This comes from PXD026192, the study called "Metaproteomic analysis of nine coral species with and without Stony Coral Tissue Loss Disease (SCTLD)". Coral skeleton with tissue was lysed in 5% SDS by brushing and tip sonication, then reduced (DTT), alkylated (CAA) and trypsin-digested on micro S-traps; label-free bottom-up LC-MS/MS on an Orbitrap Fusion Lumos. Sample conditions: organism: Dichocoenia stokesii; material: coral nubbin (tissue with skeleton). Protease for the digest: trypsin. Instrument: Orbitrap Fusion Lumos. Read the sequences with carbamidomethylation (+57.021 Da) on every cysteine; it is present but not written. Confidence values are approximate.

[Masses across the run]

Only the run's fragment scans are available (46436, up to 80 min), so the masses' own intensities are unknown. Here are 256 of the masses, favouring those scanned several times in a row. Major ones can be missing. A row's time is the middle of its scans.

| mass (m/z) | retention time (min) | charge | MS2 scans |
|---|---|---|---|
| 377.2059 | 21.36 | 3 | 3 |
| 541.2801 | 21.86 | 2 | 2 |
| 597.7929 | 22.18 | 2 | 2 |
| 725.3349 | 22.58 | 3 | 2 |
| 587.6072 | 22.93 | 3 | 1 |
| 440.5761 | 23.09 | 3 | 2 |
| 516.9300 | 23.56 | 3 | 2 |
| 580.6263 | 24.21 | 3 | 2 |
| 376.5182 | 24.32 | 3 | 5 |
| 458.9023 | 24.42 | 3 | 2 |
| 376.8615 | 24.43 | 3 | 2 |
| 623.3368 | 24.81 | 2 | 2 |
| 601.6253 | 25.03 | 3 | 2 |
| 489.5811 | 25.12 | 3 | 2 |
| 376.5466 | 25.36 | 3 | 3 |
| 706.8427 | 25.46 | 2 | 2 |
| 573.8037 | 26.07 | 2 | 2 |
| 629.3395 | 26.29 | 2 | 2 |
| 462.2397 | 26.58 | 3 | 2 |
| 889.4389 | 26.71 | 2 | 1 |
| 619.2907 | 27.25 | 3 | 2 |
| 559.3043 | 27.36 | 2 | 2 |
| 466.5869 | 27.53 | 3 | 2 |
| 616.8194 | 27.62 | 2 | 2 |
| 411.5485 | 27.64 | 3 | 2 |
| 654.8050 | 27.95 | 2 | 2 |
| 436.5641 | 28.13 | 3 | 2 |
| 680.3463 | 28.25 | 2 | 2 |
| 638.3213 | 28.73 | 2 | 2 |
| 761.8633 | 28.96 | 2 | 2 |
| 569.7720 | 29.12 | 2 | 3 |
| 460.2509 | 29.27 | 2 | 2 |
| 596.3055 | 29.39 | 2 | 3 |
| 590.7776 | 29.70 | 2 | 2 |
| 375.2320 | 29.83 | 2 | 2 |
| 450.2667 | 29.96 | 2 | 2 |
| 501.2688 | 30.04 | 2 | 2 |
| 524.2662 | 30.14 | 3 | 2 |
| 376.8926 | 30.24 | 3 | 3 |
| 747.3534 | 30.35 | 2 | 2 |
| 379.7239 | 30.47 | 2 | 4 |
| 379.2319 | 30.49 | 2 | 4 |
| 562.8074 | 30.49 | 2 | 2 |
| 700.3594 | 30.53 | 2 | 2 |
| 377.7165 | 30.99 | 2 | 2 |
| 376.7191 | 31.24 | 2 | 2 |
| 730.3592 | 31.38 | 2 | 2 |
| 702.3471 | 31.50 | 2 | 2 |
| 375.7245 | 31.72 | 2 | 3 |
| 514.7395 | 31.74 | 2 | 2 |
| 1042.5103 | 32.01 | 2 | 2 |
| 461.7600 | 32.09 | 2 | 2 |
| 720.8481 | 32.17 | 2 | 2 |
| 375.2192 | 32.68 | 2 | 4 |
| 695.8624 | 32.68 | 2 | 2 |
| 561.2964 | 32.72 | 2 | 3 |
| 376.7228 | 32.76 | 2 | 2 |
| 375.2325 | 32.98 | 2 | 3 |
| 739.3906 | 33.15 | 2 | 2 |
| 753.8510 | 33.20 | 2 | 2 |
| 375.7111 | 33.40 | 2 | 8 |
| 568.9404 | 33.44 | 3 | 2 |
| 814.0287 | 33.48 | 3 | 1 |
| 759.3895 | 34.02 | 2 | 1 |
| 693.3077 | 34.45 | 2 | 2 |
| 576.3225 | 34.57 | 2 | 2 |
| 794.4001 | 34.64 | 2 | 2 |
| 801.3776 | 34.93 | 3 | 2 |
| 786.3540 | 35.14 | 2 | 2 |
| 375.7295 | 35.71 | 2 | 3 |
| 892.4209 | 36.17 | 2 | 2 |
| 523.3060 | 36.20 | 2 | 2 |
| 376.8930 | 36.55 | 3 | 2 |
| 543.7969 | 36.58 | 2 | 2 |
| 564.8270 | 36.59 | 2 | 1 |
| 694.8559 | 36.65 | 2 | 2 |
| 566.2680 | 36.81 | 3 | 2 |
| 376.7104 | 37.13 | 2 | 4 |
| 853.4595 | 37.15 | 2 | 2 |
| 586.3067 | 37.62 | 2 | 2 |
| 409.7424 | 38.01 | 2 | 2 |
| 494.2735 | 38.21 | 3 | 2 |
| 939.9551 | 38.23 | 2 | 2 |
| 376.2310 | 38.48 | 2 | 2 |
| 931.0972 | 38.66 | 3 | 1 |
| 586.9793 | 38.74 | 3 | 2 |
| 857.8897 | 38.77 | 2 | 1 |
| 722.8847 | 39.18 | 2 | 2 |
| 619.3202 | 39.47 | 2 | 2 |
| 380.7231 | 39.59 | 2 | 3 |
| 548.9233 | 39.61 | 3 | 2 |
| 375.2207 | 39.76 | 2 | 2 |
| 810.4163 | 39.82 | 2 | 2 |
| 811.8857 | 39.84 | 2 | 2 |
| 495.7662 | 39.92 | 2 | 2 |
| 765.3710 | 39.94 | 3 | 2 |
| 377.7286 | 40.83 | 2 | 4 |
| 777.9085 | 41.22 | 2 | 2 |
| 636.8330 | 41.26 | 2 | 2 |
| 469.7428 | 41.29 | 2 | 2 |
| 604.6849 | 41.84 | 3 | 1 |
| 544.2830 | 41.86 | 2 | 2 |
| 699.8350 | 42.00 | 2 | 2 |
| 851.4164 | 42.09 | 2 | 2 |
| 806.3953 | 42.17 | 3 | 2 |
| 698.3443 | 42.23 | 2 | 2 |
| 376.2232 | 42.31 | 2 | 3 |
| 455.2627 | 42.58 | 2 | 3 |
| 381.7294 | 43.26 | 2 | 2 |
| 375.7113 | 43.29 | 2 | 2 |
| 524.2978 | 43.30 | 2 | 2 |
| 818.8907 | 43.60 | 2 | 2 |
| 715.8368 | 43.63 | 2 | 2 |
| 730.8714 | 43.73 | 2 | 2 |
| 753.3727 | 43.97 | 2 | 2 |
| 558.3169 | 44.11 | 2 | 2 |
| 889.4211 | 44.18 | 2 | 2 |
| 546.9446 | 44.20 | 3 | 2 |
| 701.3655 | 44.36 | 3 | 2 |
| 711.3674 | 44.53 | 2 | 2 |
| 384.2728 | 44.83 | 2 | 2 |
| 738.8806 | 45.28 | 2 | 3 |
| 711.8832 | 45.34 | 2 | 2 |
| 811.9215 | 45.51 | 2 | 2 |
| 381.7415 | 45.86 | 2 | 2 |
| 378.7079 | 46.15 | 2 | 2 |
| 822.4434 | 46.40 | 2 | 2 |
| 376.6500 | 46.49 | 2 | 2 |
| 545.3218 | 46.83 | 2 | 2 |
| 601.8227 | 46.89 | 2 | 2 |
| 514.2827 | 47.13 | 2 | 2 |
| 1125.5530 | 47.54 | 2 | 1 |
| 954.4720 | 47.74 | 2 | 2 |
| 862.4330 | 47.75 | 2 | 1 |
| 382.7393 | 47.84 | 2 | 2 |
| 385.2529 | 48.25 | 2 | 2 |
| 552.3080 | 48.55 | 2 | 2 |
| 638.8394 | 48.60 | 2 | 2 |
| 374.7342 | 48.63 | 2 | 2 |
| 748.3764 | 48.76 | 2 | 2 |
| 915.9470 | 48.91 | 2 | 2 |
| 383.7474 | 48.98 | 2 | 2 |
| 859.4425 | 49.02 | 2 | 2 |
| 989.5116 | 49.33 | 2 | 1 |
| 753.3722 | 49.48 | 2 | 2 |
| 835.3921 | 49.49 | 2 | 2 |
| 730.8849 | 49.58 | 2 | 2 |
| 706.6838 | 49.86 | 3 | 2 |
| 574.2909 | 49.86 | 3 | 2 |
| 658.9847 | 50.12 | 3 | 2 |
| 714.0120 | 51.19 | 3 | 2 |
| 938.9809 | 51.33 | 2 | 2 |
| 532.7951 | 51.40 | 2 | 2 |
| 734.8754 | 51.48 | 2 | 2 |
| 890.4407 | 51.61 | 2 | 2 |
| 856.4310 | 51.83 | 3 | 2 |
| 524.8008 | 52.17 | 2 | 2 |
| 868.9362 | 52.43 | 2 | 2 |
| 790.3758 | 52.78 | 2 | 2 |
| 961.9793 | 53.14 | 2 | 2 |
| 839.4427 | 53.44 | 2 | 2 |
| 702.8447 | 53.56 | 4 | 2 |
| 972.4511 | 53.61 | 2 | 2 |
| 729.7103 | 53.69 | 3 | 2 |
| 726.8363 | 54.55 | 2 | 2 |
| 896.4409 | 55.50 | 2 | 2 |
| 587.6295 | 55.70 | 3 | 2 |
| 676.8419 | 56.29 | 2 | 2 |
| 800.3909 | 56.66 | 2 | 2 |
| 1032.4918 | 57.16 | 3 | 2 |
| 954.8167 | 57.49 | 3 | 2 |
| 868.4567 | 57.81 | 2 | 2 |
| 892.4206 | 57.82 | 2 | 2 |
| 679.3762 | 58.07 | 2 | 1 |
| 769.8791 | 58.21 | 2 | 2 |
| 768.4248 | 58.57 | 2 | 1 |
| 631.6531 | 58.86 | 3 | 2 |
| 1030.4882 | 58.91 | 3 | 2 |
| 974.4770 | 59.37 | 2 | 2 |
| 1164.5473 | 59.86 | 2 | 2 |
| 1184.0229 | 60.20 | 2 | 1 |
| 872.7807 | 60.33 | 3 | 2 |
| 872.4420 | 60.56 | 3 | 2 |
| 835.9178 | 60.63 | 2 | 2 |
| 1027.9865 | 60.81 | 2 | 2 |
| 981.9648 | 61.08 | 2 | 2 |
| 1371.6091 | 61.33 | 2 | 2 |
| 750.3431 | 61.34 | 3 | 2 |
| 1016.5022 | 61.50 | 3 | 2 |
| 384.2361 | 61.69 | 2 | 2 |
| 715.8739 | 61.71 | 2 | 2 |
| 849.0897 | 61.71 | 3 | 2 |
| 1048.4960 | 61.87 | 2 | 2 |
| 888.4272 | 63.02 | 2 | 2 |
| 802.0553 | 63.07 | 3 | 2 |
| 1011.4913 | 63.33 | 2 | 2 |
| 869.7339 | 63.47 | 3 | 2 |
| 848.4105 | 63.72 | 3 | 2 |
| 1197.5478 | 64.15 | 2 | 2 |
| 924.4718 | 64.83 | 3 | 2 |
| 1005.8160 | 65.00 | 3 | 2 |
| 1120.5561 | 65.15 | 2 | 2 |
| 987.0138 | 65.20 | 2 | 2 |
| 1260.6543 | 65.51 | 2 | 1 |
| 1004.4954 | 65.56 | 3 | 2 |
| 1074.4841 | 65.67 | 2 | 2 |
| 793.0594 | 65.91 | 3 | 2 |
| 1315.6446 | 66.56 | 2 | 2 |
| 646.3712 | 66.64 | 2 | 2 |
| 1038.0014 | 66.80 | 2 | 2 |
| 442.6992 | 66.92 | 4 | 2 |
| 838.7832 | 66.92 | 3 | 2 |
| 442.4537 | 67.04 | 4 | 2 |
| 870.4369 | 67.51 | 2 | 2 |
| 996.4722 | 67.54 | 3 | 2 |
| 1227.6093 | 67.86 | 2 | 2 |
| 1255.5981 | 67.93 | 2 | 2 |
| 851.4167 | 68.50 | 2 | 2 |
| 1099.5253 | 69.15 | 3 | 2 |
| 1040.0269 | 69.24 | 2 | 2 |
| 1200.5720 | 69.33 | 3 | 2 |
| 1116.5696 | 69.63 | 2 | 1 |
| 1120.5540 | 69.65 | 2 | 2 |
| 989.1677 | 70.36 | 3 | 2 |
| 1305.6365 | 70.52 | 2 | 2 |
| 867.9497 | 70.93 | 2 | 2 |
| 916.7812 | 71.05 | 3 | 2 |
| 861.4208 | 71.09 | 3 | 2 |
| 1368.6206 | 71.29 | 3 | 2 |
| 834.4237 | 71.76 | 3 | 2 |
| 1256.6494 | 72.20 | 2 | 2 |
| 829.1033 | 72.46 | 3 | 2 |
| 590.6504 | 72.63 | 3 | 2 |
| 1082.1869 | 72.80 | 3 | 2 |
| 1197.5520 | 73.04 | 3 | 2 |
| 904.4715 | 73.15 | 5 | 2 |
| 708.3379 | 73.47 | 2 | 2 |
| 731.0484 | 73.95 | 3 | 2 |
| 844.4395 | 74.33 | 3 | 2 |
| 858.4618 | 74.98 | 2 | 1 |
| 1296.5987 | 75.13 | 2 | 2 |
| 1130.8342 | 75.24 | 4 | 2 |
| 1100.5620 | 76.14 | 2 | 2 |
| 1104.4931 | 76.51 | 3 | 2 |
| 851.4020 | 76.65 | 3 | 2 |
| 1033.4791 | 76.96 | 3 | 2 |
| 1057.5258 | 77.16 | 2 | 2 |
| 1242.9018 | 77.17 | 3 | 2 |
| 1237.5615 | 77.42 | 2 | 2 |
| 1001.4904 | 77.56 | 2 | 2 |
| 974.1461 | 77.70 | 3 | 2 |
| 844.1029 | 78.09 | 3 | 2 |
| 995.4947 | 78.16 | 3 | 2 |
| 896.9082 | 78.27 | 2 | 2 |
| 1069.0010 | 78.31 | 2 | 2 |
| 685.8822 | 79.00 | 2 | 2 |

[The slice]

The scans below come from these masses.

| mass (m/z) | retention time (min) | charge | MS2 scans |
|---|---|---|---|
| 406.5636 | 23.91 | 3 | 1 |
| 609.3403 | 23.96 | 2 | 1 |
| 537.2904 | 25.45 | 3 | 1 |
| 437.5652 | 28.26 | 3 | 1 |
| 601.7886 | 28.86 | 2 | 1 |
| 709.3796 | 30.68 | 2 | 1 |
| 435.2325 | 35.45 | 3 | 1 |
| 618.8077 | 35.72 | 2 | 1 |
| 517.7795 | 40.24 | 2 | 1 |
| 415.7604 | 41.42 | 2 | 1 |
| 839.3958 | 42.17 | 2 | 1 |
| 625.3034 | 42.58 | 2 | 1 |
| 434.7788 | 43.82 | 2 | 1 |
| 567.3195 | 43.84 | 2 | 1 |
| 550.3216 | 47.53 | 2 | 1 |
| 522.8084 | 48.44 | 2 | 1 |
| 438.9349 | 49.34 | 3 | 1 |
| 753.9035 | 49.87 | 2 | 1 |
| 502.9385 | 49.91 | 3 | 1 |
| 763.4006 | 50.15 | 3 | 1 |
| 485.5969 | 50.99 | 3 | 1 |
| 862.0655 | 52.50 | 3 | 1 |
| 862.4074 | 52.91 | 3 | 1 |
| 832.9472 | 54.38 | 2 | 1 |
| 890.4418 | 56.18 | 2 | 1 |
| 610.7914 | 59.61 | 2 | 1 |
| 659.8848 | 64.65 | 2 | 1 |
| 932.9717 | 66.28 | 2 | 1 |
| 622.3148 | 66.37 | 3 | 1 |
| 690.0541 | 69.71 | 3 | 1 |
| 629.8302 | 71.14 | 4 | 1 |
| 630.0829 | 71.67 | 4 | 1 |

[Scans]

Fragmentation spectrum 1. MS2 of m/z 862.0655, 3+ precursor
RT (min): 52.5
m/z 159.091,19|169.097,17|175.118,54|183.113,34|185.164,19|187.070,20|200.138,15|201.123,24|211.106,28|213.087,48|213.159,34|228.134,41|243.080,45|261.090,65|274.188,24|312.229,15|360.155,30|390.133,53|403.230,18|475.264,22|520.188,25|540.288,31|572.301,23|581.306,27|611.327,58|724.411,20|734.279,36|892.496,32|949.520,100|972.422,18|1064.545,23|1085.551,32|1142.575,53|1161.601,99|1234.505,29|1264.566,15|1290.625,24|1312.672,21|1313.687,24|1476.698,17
Fragment ions: [(169.10, "int(PA)"), (175.12, "y1"), (187.07, "int(GE)"), (200.14, "a2"), (211.11, "b2-NH3"), (213.09, "int(PD)"), (228.13, "b2"), (274.19, "y2"), (360.16, "int(PDF)"), (403.23, "y3"), (475.26, "y9²⁺"), (520.19, "int(PDFC)"), (540.29, "y4"), (572.30, "y11-H2O²⁺"), (581.31, "y11²⁺"), (611.33, "y5"), (724.41, "y6"), (734.28, "int(PDFCVD)"), (892.50, "y8"), (949.52, "y9"), (1064.55, "y10"), (1161.60, "y11"), (1290.63, "y12"), (1476.70, "y14")]
Best hit: LNPDFCVDFGEEPDGPALAHEVR
Conf.: 0.99

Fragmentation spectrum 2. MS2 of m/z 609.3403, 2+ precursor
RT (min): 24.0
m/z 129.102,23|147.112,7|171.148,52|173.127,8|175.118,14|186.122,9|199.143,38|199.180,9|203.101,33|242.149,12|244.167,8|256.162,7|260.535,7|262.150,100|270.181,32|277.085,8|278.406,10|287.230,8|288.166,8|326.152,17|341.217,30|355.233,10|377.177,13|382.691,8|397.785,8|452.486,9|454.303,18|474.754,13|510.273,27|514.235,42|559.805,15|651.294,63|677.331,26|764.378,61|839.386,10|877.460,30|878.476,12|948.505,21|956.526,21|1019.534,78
Fragment ions: [(171.15, "a2"), (175.12, "y1"), (199.14, "b2"), (242.15, "int(VAA)"), (262.15, "y2"), (270.18, "b3"), (326.15, "y5²⁺"), (341.22, "b4"), (355.23, "int(VAAL)"), (377.18, "y3"), (382.69, "y6²⁺"), (454.30, "b5"), (474.75, "y8²⁺"), (510.27, "y9²⁺"), (514.24, "y4"), (559.81, "y10²⁺"), (651.29, "y5"), (764.38, "y6"), (877.46, "y7"), (948.51, "y8"), (956.53, "b9"), (1019.53, "y9")]
Best hit: VVAALLHHDSR
Conf.: 0.99

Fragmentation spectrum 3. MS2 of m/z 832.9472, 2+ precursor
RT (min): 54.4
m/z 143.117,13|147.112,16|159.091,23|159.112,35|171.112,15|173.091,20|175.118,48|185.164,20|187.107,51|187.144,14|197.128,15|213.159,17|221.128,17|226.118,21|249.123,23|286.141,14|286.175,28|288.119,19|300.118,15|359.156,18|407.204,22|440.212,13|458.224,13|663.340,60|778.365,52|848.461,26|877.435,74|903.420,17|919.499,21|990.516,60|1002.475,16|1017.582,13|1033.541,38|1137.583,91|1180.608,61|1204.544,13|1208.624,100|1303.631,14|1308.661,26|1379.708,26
Fragment ions: [(159.11, "a2"), (175.12, "y1"), (187.11, "b2"), (286.18, "b3"), (407.20, "y3"), (848.46, "y7"), (919.50, "y8"), (1033.54, "y9"), (1180.61, "y10"), (1308.66, "y11"), (1379.71, "y12")]
Best hit: SVVAQFNASQLITMR
Conf.: 0.99

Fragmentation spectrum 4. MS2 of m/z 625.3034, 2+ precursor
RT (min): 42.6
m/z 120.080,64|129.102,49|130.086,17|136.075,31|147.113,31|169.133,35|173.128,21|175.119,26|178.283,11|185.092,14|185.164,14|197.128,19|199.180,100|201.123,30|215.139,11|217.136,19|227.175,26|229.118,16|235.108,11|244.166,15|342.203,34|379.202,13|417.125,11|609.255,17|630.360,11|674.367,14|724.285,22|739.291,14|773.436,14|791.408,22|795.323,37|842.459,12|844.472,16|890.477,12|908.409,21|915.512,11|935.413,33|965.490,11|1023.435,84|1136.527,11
Fragment ions: [(129.10, "y1-H2O"), (130.09, "y1-NH3"), (147.11, "y1"), (199.18, "a2"), (201.12, "int(IN[+0.9840]-CO)"), (227.18, "b2"), (229.12, "int(IN[+0.9840])"), (342.20, "b3"), (379.20, "y3"), (417.13, "int(ADDD)"), (609.26, "y5"), (724.29, "y6"), (795.32, "y7"), (908.41, "y8"), (1023.44, "y9"), (1136.53, "y10")]
Best hit: LIN[+0.9840]LADDDMTK
Conf.: 0.99

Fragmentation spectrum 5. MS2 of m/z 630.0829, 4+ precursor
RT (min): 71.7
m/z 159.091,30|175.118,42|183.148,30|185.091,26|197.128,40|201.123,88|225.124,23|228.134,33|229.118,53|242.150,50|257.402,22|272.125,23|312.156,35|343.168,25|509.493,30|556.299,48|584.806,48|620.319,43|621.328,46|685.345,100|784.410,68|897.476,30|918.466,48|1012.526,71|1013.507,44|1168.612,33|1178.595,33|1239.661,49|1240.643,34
Fragment ions: [(175.12, "y1"), (225.12, "b2-NH3"), (228.13, "int(QV)"), (229.12, "y5³⁺"), (242.15, "b2"), (272.13, "int(GVD)"), (556.30, "y4"), (584.81, "y10²⁺"), (620.32, "y11²⁺"), (685.35, "y5"), (784.41, "y6"), (1012.53, "y8"), (1168.61, "y10"), (1178.60, "b10"), (1239.66, "y11")]
Best hit: LQVEHPITEMVAGVDLVEHMIR via the M+1 peak
Conf.: 0.90

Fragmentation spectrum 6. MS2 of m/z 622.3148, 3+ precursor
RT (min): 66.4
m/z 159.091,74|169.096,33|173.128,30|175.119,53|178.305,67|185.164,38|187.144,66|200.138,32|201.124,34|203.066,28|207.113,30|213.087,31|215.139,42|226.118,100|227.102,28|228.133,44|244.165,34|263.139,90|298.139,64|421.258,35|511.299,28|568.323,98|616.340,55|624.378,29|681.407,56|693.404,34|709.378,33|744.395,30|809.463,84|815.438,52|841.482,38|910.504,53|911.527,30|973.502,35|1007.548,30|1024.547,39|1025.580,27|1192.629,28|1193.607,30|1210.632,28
Fragment ions: [(159.09, "immonium W"), (173.13, "int(SL-CO)"), (175.12, "y1"), (200.14, "int(LN-CO)"), (201.12, "int(SL)"), (203.07, "b2"), (226.12, "int(PQ)"), (228.13, "int(LN)"), (298.14, "b3-H2O"), (421.26, "y3"), (568.32, "y4"), (681.41, "y5"), (809.46, "y7"), (910.50, "y8"), (1024.55, "y9"), (1192.63, "y10-H2O"), (1193.61, "y10-NH3"), (1210.63, "y10")]
Best hit: DSLNPQWNTGALFFVR
Conf.: 0.99

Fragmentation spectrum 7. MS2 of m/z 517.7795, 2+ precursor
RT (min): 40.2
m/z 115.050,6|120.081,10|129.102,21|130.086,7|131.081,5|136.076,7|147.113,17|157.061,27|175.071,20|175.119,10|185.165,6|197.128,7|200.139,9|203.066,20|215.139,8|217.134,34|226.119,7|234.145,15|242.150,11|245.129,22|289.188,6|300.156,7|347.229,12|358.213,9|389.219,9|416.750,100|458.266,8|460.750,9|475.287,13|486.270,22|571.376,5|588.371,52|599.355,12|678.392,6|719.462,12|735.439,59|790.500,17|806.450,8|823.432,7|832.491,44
Fragment ions: [(120.08, "immonium F"), (129.10, "y1-H2O"), (130.09, "y1-NH3"), (147.11, "y1"), (175.07, "a2"), (203.07, "b2"), (217.13, "int(PF-CO)"), (234.15, "y2"), (242.15, "int(LQ)"), (245.13, "int(PF)"), (347.23, "y3"), (358.21, "int(PFL)"), (389.22, "int(FLQ)"), (416.75, "y7²⁺"), (458.27, "y4-NH3"), (475.29, "y4"), (486.27, "int(PFLQ)"), (588.37, "y5"), (599.36, "int(PFLQI)"), (735.44, "y6"), (832.49, "y7")]
Best hit: SDPFLQISK
Conf.: 0.75
Close rivals: SDPFLQLSK, probability 0.20
The I/L forms fit the peaks equally well.

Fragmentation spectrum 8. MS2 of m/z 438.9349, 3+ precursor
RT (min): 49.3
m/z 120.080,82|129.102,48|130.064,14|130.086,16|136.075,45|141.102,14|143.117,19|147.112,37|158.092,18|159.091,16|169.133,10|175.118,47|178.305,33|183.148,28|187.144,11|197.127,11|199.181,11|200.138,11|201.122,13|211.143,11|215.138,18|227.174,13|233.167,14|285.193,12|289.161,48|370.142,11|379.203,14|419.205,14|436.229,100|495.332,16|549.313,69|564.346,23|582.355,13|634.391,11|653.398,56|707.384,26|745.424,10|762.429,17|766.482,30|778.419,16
Fragment ions: [(120.08, "immonium F"), (158.09, "y1-NH3"), (169.13, "int(VP-CO)"), (175.12, "y1"), (183.15, "int(PI-CO)"), (197.13, "int(VP)"), (199.18, "int(IL-CO)"), (201.12, "int(IS)"), (211.14, "int(PI)"), (227.17, "int(IL)"), (285.19, "b3"), (289.16, "y3"), (419.21, "y4-NH3"), (436.23, "y4"), (495.33, "b5"), (549.31, "y5"), (564.35, "b6-H2O"), (582.36, "b6"), (653.40, "b7"), (766.48, "b8")]
Best hit: KGVPISAILFGGR
Conf.: 0.99

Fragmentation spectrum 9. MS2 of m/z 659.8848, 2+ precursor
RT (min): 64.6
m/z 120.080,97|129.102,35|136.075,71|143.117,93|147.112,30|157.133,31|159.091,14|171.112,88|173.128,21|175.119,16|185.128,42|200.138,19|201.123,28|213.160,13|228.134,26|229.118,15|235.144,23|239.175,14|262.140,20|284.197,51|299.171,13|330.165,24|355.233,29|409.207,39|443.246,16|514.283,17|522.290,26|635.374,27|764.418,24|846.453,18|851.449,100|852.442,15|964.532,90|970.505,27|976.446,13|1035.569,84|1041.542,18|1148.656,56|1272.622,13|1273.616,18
Fragment ions: [(120.08, "immonium F"), (129.10, "y1-H2O"), (143.12, "a2"), (147.11, "y1"), (157.13, "int(LA-CO)"), (171.11, "b2"), (173.13, "int(LS-CO)"), (185.13, "int(LA)"), (201.12, "int(LS)"), (213.16, "int(VL)"), (262.14, "y2"), (284.20, "b3"), (330.17, "int(LSE)"), (355.23, "b4"), (409.21, "y3"), (443.25, "int(LSEL)"), (522.29, "y4"), (635.37, "y5"), (764.42, "y6"), (851.45, "y7"), (964.53, "y8"), (1035.57, "y9"), (1148.66, "y10")]
Best hit: AVLALSELLFDK
Conf.: 0.99

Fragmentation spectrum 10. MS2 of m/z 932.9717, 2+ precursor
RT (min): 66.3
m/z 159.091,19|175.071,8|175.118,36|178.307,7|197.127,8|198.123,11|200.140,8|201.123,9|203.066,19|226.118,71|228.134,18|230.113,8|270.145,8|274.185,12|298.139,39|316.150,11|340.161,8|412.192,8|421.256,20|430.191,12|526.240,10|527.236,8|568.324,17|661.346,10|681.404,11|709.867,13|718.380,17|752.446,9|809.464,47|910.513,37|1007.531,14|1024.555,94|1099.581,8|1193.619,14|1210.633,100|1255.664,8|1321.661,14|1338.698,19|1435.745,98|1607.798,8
The same neutral mass as scan 6, in a different charge state and at about the same time. Recurring here: that scan's y1, y3, y4, y5, y7, y8, y9 and y10.
Fragment ions: [(159.09, "immonium W"), (175.07, "a2"), (175.12, "y1"), (198.12, "int(PQ-CO)"), (200.14, "int(LN-CO)"), (201.12, "int(SL)"), (203.07, "b2"), (226.12, "int(PQ)"), (228.13, "int(LN)"), (230.11, "int(TGA)"), (274.19, "y2"), (298.14, "b3-H2O"), (316.15, "b3"), (340.16, "int(NPQ)"), (421.26, "y3"), (430.19, "b4"), (526.24, "int(NPQW)"), (568.32, "y4"), (681.40, "y5"), (709.87, "y12-NH3²⁺"), (718.38, "y12²⁺"), (752.45, "y6"), (809.46, "y7"), (910.51, "y8"), (1007.53, "y9-NH3"), (1024.56, "y9"), (1193.62, "y10-NH3"), (1210.63, "y10"), (1321.66, "y11-NH3"), (1338.70, "y11"), (1435.75, "y12")]
Best hit: DSLNPQWNTGALFFVR
Conf.: 0.99

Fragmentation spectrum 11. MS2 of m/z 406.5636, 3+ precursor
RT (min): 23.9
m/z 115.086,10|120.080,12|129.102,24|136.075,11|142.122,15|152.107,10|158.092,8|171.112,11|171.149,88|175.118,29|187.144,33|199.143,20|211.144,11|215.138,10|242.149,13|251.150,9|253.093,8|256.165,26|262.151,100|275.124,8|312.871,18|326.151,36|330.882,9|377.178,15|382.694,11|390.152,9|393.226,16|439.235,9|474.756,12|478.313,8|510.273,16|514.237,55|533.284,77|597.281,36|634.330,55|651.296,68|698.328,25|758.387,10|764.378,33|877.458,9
Same neutral mass as scan 2, at another charge and at about the same time. The peaks in common include scan 2's y4, y5, y5²⁺, y6, y6²⁺, y7, y8²⁺ and y9²⁺.
Fragment ions: [(158.09, "y1-NH3"), (171.11, "int(VA)"), (171.15, "a2"), (175.12, "y1"), (199.14, "b2"), (242.15, "int(VAA)"), (251.15, "int(LH)"), (253.09, "int(HD)"), (256.17, "int(AAL)"), (262.15, "y2"), (275.12, "int(HH)"), (326.15, "y5²⁺"), (377.18, "y3"), (382.69, "y6²⁺"), (390.15, "int(HHD)"), (439.24, "y7²⁺"), (474.76, "y8²⁺"), (510.27, "y9²⁺"), (514.24, "y4"), (651.30, "y5"), (764.38, "y6"), (877.46, "y7")]
Best hit: VVAALLHHDSR
Conf.: 0.99

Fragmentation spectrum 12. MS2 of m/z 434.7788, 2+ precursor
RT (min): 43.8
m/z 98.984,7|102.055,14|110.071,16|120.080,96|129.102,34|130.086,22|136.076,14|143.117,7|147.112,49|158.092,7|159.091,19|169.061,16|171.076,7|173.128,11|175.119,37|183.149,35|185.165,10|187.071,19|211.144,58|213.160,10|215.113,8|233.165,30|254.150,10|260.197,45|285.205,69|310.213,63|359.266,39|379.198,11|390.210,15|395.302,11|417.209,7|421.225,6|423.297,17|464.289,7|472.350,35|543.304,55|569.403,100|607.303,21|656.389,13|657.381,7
Fragment ions: [(102.06, "a1"), (129.10, "y1-H2O"), (130.09, "y1-NH3"), (147.11, "y1"), (169.06, "b2-H2O"), (187.07, "b2"), (260.20, "y2"), (285.21, "y5²⁺"), (310.21, "int(PLV)"), (359.27, "y3"), (379.20, "b4-H2O"), (423.30, "int(LPLV)"), (472.35, "y4"), (569.40, "y5")]
Best hit: EGLPLVLK
Conf.: 0.95

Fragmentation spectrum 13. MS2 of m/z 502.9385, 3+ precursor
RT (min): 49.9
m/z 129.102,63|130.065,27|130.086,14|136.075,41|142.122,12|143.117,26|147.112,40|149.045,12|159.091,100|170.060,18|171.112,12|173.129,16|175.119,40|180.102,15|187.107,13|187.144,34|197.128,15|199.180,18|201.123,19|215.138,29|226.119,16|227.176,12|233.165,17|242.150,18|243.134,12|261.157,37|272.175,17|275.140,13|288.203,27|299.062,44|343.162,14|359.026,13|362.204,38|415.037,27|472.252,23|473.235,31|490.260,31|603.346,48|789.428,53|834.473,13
Fragment ions: [(129.10, "y1-H2O"), (130.09, "y1-NH3"), (147.11, "y1"), (159.09, "immonium W"), (187.14, "a2"), (197.13, "b2-H2O"), (215.14, "b2"), (242.15, "int(LQ)"), (261.16, "y2"), (362.20, "y3"), (472.25, "y4-H2O"), (473.24, "y4-NH3"), (490.26, "y4"), (603.35, "y5"), (789.43, "y6")]
Best hit: LTSTAMLWLQTNK
Conf.: 0.99

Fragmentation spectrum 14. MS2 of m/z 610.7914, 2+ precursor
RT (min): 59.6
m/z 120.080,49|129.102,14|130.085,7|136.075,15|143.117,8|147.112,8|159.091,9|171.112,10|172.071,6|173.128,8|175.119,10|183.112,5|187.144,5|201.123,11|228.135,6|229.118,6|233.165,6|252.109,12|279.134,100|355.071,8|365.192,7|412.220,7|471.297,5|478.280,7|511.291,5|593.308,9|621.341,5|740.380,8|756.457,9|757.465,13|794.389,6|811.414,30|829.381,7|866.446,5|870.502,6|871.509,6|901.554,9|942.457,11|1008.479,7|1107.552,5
Fragment ions: [(120.08, "immonium F"), (136.08, "immonium Y"), (201.12, "int(ID-CO)"), (228.14, "int(NL)"), (229.12, "int(ID)"), (252.11, "b2"), (279.13, "y2"), (365.19, "b3"), (478.28, "b4"), (593.31, "b5"), (740.38, "b6"), (794.39, "b7-NH3"), (811.41, "b7"), (942.46, "b8")]
Best hit: HNLIDFAMPY
Conf.: 0.99

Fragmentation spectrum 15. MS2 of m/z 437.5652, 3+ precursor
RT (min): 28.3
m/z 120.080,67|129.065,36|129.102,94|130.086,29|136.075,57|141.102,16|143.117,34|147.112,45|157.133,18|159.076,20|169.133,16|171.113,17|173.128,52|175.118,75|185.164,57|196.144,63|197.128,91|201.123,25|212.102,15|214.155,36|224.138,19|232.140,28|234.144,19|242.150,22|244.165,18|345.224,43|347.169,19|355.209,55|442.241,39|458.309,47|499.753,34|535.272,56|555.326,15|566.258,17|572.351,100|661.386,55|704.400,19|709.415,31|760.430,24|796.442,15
Fragment ions: [(143.12, "int(LG-CO)"), (171.11, "int(LG)"), (175.12, "y1"), (214.16, "a2"), (224.14, "b2-H2O"), (232.14, "y2"), (242.15, "b2"), (345.22, "y3"), (355.21, "y6²⁺"), (442.24, "y8²⁺"), (458.31, "y4"), (499.75, "y9²⁺"), (535.27, "y10²⁺"), (555.33, "y5-NH3"), (572.35, "y5"), (709.42, "y6"), (796.44, "y7")]
Best hit: QIADSSHNILGR
Conf.: 0.99

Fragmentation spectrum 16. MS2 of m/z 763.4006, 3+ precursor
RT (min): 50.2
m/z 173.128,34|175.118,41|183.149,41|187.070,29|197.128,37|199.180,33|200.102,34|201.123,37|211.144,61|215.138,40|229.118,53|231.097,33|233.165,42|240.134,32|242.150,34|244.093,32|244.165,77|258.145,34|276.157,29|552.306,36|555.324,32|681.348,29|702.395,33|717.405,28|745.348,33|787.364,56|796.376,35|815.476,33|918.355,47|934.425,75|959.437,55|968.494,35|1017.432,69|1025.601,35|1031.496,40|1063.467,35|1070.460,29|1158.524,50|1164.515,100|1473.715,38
Fragment ions: [(233.17, "a2"), (244.17, "y2"), (702.40, "b6"), (787.36, "y7"), (815.48, "b7"), (934.43, "y8"), (1063.47, "y9"), (1164.52, "y10"), (1473.72, "y13")]
Best hit: FIKANQLPLVTEFNDENAPK
Conf.: 0.90

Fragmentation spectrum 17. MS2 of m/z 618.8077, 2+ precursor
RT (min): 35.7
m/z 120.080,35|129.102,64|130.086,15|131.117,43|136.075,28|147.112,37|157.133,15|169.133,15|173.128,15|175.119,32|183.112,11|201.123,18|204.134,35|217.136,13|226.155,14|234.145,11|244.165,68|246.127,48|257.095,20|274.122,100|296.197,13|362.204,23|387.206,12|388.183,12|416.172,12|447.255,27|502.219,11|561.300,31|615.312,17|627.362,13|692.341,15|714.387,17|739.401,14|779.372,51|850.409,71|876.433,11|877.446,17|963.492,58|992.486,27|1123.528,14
Fragment ions: [(129.10, "y1-H2O"), (130.09, "y1-NH3"), (147.11, "y1"), (234.15, "y2"), (246.13, "a2"), (274.12, "b2"), (362.20, "y4"), (387.21, "b3"), (561.30, "y6"), (692.34, "y7"), (779.37, "y8"), (850.41, "y9"), (963.49, "y10"), (1123.53, "y11")]
Best hit: LCIASMAQGASK
Conf.: 0.55
Close rivals: LCIASMSQGAAK, probability 0.45
The evidence is split between these peptides.

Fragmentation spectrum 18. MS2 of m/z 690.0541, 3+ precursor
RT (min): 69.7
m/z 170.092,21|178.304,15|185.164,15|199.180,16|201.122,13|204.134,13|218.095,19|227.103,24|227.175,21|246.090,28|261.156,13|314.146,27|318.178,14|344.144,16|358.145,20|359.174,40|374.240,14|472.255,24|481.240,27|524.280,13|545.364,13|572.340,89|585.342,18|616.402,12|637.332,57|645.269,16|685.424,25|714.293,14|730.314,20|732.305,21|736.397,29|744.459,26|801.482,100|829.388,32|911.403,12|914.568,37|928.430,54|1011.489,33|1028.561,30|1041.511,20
Fragment ions: [(314.15, "b3"), (545.36, "y5"), (616.40, "y6"), (645.27, "b6"), (714.29, "b7-H2O"), (732.31, "b7"), (744.46, "y8"), (801.48, "y9"), (911.40, "b9-NH3"), (914.57, "y10"), (928.43, "b9"), (1041.51, "b10")]
Best hit: NAQMAESPVLLLGGAAATLLK
Conf.: 0.99
Apparently also in the isolation window: NMIILPEMIGSMVGVYNGK [z=3] - y2 204.13, b2 246.09, y3 318.18, b3 359.17, y4 481.24, b5 585.34, y6 637.33, y7 736.40, y10 1011.49

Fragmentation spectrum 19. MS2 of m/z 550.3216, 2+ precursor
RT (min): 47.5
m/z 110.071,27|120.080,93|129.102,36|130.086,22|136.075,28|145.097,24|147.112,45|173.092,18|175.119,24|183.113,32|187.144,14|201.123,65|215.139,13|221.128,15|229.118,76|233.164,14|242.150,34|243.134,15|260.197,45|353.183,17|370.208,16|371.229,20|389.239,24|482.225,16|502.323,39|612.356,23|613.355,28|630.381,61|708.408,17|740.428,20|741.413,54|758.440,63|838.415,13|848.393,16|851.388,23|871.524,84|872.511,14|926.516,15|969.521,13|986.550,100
Fragment ions: [(129.10, "y1-H2O"), (130.09, "y1-NH3"), (147.11, "y1"), (201.12, "a2"), (215.14, "int(LE-CO)"), (229.12, "b2"), (242.15, "int(LQ)"), (243.13, "int(LE)"), (260.20, "y2"), (370.21, "int(LQQ)"), (371.23, "y3-H2O"), (389.24, "y3"), (502.32, "y4"), (613.36, "y5-NH3"), (630.38, "y5"), (740.43, "y6-H2O"), (741.41, "y6-NH3"), (758.44, "y6"), (871.52, "y7"), (969.52, "y8-NH3"), (986.55, "y8")]
Best hit: LDLQQLELK
Conf.: 0.99

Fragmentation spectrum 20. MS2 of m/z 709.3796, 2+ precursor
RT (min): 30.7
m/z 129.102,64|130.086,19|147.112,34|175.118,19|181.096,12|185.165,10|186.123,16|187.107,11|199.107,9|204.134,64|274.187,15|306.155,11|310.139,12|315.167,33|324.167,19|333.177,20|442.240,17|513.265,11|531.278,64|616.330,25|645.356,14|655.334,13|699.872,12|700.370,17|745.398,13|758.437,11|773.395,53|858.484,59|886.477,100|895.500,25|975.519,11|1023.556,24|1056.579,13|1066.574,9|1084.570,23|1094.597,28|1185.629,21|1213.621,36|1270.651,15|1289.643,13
Fragment ions: [(175.12, "y1"), (187.11, "b2"), (274.19, "y2"), (306.16, "b3-H2O"), (324.17, "b3"), (616.33, "y10²⁺"), (645.36, "y5"), (700.37, "parent-H2O²⁺"), (758.44, "y6"), (773.40, "b7"), (886.48, "b8"), (895.50, "y7"), (1023.56, "y8"), (1094.60, "y9")]
Best hit: SVHAQHLIEEVR
Conf.: 0.99

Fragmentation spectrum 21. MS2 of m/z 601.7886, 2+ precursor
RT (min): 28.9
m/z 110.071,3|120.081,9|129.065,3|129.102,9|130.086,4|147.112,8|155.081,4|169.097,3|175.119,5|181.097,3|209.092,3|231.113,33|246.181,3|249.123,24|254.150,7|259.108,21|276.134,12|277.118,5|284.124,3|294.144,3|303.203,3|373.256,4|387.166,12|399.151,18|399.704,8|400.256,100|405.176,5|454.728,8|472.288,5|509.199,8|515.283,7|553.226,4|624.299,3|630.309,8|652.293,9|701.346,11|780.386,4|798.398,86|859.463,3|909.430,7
Fragment ions: [(120.08, "immonium F"), (129.10, "y1-H2O"), (130.09, "y1-NH3"), (147.11, "y1"), (155.08, "int(PG)"), (169.10, "int(PA)"), (246.18, "y2"), (249.12, "a2"), (254.15, "int(PGV)"), (259.11, "b2-H2O"), (276.13, "int(FQ)"), (277.12, "b2"), (284.12, "int(PAD)"), (303.20, "y3"), (387.17, "b3-H2O"), (399.15, "int(PADD)"), (399.70, "y8²⁺"), (400.26, "y4"), (405.18, "b3"), (454.73, "y9-H2O²⁺"), (515.28, "y5"), (553.23, "int(PADDPG)"), (630.31, "y6"), (701.35, "y7"), (780.39, "y8-H2O"), (798.40, "y8"), (909.43, "y9-NH3")]
Best hit: EFQPADDPGVK
Conf.: 0.99

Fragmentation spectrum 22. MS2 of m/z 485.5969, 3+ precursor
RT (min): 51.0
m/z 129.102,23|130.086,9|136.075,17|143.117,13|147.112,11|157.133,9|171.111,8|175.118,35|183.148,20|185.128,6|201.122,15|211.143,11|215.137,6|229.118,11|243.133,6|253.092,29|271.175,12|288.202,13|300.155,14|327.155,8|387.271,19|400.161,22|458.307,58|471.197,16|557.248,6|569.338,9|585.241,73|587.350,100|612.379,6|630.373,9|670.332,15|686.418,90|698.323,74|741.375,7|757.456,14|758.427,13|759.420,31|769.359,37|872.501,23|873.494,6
Fragment ions: [(143.12, "int(AV-CO)"), (157.13, "int(LA-CO)"), (171.11, "int(AV)"), (175.12, "y1"), (185.13, "int(LA)"), (201.12, "int(VE-CO)"), (229.12, "int(VE)"), (253.09, "b2"), (271.18, "y2-NH3"), (288.20, "y2"), (300.16, "int(AVE)"), (387.27, "y3"), (400.16, "b3"), (458.31, "y4"), (471.20, "b4"), (557.25, "a5"), (569.34, "y5-H2O"), (585.24, "b5"), (587.35, "y5"), (670.33, "a6"), (686.42, "y6"), (698.32, "b6"), (757.46, "y7"), (769.36, "b7")]
Best hit: DHFANLAVEAVLR
Conf.: 0.99

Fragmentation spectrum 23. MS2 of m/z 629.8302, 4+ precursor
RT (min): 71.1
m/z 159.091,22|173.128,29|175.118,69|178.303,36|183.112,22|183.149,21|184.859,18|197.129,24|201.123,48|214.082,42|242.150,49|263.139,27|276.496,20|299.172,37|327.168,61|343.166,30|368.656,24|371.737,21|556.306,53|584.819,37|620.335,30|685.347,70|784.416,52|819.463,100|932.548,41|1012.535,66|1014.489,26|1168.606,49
Fragment ions: [(175.12, "y1"), (242.15, "b2"), (556.31, "y4"), (584.82, "y10²⁺"), (620.34, "y11²⁺"), (685.35, "y5"), (784.42, "y6"), (1012.54, "y8"), (1168.61, "y10")]
Best hit: LQVEHPITEMVAGVDLVEHMIR
Conf.: 0.90

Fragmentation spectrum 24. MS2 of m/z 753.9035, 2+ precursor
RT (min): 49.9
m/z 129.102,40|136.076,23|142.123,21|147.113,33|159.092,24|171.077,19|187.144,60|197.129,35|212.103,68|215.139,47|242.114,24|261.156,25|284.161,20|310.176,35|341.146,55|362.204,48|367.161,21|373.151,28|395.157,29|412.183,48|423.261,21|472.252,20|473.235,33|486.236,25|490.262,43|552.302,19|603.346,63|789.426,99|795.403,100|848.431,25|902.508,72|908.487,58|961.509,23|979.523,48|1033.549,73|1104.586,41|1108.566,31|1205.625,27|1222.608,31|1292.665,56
Same neutral mass as scan 13, at another charge and at about the same time. The peaks in common include that scan's b2, y1, y2, y3, y4, y5 and y6.
Fragment ions: [(129.10, "y1-H2O"), (147.11, "y1"), (159.09, "immonium W"), (187.14, "a2"), (197.13, "b2-H2O"), (215.14, "b2"), (261.16, "y2"), (284.16, "b3-H2O"), (362.20, "y3"), (472.25, "y4-H2O"), (473.24, "y4-NH3"), (490.26, "y4"), (603.35, "y5"), (789.43, "y6"), (902.51, "y7"), (1033.55, "y8"), (1104.59, "y9"), (1205.63, "y10"), (1292.67, "y11")]
Best hit: LTSTAMLWLQTNK
Conf.: 0.99

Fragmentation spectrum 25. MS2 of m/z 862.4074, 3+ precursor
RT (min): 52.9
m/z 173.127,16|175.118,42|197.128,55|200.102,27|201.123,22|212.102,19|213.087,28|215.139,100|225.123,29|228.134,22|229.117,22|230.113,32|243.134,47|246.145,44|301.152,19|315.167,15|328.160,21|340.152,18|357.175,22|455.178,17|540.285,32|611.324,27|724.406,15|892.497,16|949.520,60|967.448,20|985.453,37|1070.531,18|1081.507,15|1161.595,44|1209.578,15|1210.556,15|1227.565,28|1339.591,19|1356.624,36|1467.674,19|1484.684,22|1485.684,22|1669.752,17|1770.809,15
Fragment ions: [(175.12, "y1"), (228.13, "b2"), (540.29, "y4"), (611.32, "y5"), (724.41, "y6"), (892.50, "y8"), (949.52, "y9"), (1161.60, "y11")]
Best hit: LNPDFCVDFGEEPDGPALAHEVR via the M+1 peak
Conf.: 0.85
Close rivals: anything else, probability 0.15

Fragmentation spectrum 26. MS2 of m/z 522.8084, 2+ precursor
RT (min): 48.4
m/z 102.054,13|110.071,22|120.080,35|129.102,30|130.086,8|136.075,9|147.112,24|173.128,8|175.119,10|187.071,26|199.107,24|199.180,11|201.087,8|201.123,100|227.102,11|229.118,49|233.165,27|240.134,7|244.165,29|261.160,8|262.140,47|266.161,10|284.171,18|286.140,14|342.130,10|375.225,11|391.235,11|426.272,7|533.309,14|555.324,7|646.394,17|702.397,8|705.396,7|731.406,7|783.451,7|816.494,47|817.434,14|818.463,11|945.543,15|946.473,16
Fragment ions: [(102.05, "immonium E"), (120.08, "immonium F"), (129.10, "y1-H2O"), (130.09, "y1-NH3"), (147.11, "y1"), (187.07, "int(EG)"), (201.12, "a2"), (229.12, "b2"), (244.17, "y2"), (286.14, "b3"), (391.24, "y3"), (533.31, "y5"), (646.39, "y6"), (816.49, "y8"), (945.54, "y9")]
Best hit: VEGLLAAFPK
Conf.: 0.99

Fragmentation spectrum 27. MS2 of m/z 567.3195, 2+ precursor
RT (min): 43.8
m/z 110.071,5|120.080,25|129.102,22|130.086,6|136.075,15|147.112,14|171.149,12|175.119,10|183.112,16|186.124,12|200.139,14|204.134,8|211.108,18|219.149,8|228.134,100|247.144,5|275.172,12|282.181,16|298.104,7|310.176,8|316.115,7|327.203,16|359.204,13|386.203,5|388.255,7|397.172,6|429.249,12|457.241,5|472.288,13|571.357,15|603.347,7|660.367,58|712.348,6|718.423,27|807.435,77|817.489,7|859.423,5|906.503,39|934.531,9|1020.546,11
Fragment ions: [(120.08, "immonium F"), (129.10, "y1-H2O"), (130.09, "y1-NH3"), (147.11, "y1"), (186.12, "y2-H2O"), (200.14, "a2"), (204.13, "y2"), (211.11, "b2-NH3"), (219.15, "int(VF-CO)"), (228.13, "b2"), (247.14, "int(VF)"), (275.17, "y3"), (310.18, "b3-NH3"), (327.20, "b3"), (386.20, "int(GTNL)"), (388.26, "y4"), (457.24, "b4-NH3"), (603.35, "y6"), (660.37, "y7"), (807.44, "y8"), (906.50, "y9"), (1020.55, "y10")]
Best hit: LNVFGTNLAGK
Conf.: 0.99
Apparently also in the isolation window: EGEVFVLPSR [z=2] - y1 175.12, b3 316.12, y3 359.20, y4 472.29, y5 571.36, y6 718.42, y7 817.49

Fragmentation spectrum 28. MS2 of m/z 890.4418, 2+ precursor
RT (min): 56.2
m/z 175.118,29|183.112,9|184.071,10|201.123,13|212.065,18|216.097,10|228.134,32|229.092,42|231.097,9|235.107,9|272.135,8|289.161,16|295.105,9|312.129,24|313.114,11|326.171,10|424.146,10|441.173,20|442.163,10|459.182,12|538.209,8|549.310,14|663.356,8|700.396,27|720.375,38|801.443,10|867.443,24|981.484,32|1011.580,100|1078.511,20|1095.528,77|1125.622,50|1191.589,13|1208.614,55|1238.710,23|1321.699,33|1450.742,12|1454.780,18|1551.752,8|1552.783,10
Fragment ions: [(175.12, "y1"), (212.07, "b2-NH3"), (216.10, "int(NT)"), (228.13, "int(LN)"), (229.09, "b2"), (231.10, "int(TE)"), (272.14, "y2-NH3"), (289.16, "y2"), (312.13, "b3-H2O"), (313.11, "b3-NH3"), (441.17, "b4-H2O"), (459.18, "b4"), (549.31, "y4"), (663.36, "y5"), (720.38, "y6"), (867.44, "y7"), (981.48, "y8"), (1078.51, "y9-NH3"), (1095.53, "y9"), (1191.59, "y10-NH3"), (1208.61, "y10"), (1321.70, "y11"), (1450.74, "y12")]
Best hit: NNTELLNNFGNFINR
Conf.: 0.99

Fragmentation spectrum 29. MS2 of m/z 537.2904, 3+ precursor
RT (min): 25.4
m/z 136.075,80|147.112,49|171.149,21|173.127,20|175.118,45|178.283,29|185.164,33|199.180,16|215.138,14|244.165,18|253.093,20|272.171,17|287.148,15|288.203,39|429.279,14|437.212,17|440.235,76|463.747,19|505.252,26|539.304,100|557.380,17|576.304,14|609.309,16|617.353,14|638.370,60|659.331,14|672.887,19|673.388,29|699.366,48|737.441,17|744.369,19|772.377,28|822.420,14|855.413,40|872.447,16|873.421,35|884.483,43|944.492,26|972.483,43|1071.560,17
Fragment ions: [(136.08, "immonium Y"), (175.12, "y1"), (437.21, "b8²⁺"), (440.24, "y4"), (539.30, "y5"), (609.31, "b6"), (638.37, "y6"), (737.44, "y7"), (772.38, "b7"), (855.41, "b8-H2O"), (873.42, "b8"), (944.49, "a9"), (972.48, "b9"), (1071.56, "b10")]
Best hit: NPRPSGYTVVVGAHR
Conf.: 0.99

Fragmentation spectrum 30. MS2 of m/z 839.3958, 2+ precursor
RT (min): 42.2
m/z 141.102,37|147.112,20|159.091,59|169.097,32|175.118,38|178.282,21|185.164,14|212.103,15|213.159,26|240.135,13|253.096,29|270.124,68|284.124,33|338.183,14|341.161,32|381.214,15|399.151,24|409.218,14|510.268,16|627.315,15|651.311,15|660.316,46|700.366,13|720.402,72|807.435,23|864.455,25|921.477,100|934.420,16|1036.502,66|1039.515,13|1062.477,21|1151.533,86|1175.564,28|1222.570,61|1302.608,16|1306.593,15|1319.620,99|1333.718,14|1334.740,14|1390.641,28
Fragment ions: [(141.10, "int(AP-CO)"), (159.09, "immonium W"), (169.10, "int(AP)"), (175.12, "y1"), (240.14, "int(APA)"), (270.12, "b2-H2O"), (284.12, "int(PAD)"), (338.18, "y2"), (341.16, "b3-H2O"), (399.15, "int(PADD)"), (409.22, "y3"), (510.27, "y4"), (651.31, "y13-H2O²⁺"), (660.32, "y13²⁺"), (720.40, "y6"), (807.44, "y7"), (864.46, "y8"), (921.48, "y9"), (1036.50, "y10"), (1151.53, "y11"), (1222.57, "y12"), (1319.62, "y13")]
Best hit: WTAPADDGGSPITAYR
Conf.: 0.99

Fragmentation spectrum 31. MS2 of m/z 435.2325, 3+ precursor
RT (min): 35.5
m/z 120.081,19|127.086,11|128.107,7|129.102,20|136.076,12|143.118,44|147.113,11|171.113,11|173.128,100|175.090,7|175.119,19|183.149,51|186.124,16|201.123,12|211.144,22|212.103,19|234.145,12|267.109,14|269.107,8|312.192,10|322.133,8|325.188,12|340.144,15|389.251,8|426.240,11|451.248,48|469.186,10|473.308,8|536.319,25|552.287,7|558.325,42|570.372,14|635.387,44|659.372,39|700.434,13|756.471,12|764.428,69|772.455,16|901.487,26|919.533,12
Fragment ions: [(120.08, "immonium F"), (143.12, "int(VA-CO)"), (171.11, "int(VA)"), (173.13, "a2"), (175.12, "y1"), (186.12, "y3-H2O²⁺"), (201.12, "b2"), (267.11, "int(HE)"), (269.11, "int(MH)"), (340.14, "int(AMH)"), (389.25, "y3"), (451.25, "y7²⁺"), (469.19, "int(AMHE)"), (536.32, "y4"), (552.29, "y9²⁺"), (635.39, "y5"), (764.43, "y6"), (901.49, "y7")]
Best hit: TVAMHEVFLTR
Conf.: 0.99

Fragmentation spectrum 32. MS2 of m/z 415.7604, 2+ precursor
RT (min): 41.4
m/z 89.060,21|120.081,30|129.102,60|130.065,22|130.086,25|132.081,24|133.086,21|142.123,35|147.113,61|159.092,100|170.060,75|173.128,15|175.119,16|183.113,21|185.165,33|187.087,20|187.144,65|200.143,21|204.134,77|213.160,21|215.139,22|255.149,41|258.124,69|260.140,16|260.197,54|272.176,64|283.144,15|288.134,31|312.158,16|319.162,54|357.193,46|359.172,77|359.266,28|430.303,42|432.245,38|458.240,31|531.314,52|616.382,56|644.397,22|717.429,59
Fragment ions: [(129.10, "y1-H2O"), (130.09, "y1-NH3"), (147.11, "y1"), (159.09, "immonium W"), (187.14, "a2"), (215.14, "b2"), (260.20, "y2"), (357.19, "int(WAV)"), (359.17, "int(TWA)"), (359.27, "y3"), (430.30, "y4"), (458.24, "int(TWAV)"), (616.38, "y5"), (717.43, "y6")]
Best hit: ITWAVIK
Conf.: 0.95

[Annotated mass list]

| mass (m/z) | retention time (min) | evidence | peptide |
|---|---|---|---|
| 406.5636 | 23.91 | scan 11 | VVAALLHHDSR |
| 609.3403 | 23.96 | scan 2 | VVAALLHHDSR |
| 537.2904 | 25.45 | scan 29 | NPRPSGYTVVVGAHR |
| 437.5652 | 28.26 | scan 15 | QIADSSHNILGR |
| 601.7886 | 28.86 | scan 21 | EFQPADDPGVK |
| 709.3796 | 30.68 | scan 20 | SVHAQHLIEEVR |
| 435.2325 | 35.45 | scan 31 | TVAMHEVFLTR |
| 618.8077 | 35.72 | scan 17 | LCIASMAQGASK (uncertain) |
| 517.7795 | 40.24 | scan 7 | SDPFLQISK (I or L uncertain) |
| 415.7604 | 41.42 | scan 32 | ITWAVIK |
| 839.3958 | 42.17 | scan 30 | WTAPADDGGSPITAYR |
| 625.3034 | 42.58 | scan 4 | LIN[+0.9840]LADDDMTK |
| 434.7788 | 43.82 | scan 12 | EGLPLVLK |
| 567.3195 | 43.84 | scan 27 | LNVFGTNLAGK |
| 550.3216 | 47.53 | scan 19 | LDLQQLELK |
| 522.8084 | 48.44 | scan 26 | VEGLLAAFPK |
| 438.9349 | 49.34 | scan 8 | KGVPISAILFGGR |
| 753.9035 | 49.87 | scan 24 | LTSTAMLWLQTNK |
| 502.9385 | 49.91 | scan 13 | LTSTAMLWLQTNK |
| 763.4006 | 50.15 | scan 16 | FIKANQLPLVTEFNDENAPK |
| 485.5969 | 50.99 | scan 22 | DHFANLAVEAVLR |
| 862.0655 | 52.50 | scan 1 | LNPDFCVDFGEEPDGPALAHEVR |
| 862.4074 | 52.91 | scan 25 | LNPDFCVDFGEEPDGPALAHEVR via the M+1 peak |
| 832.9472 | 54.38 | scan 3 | SVVAQFNASQLITMR |
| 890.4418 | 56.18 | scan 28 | NNTELLNNFGNFINR |
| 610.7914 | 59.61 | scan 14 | HNLIDFAMPY |
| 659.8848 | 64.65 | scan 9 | AVLALSELLFDK |
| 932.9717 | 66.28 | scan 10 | DSLNPQWNTGALFFVR |
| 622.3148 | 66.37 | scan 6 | DSLNPQWNTGALFFVR |
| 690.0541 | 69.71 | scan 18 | NAQMAESPVLLLGGAAATLLK |
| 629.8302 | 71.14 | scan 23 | LQVEHPITEMVAGVDLVEHMIR |
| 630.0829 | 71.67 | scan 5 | LQVEHPITEMVAGVDLVEHMIR via the M+1 peak |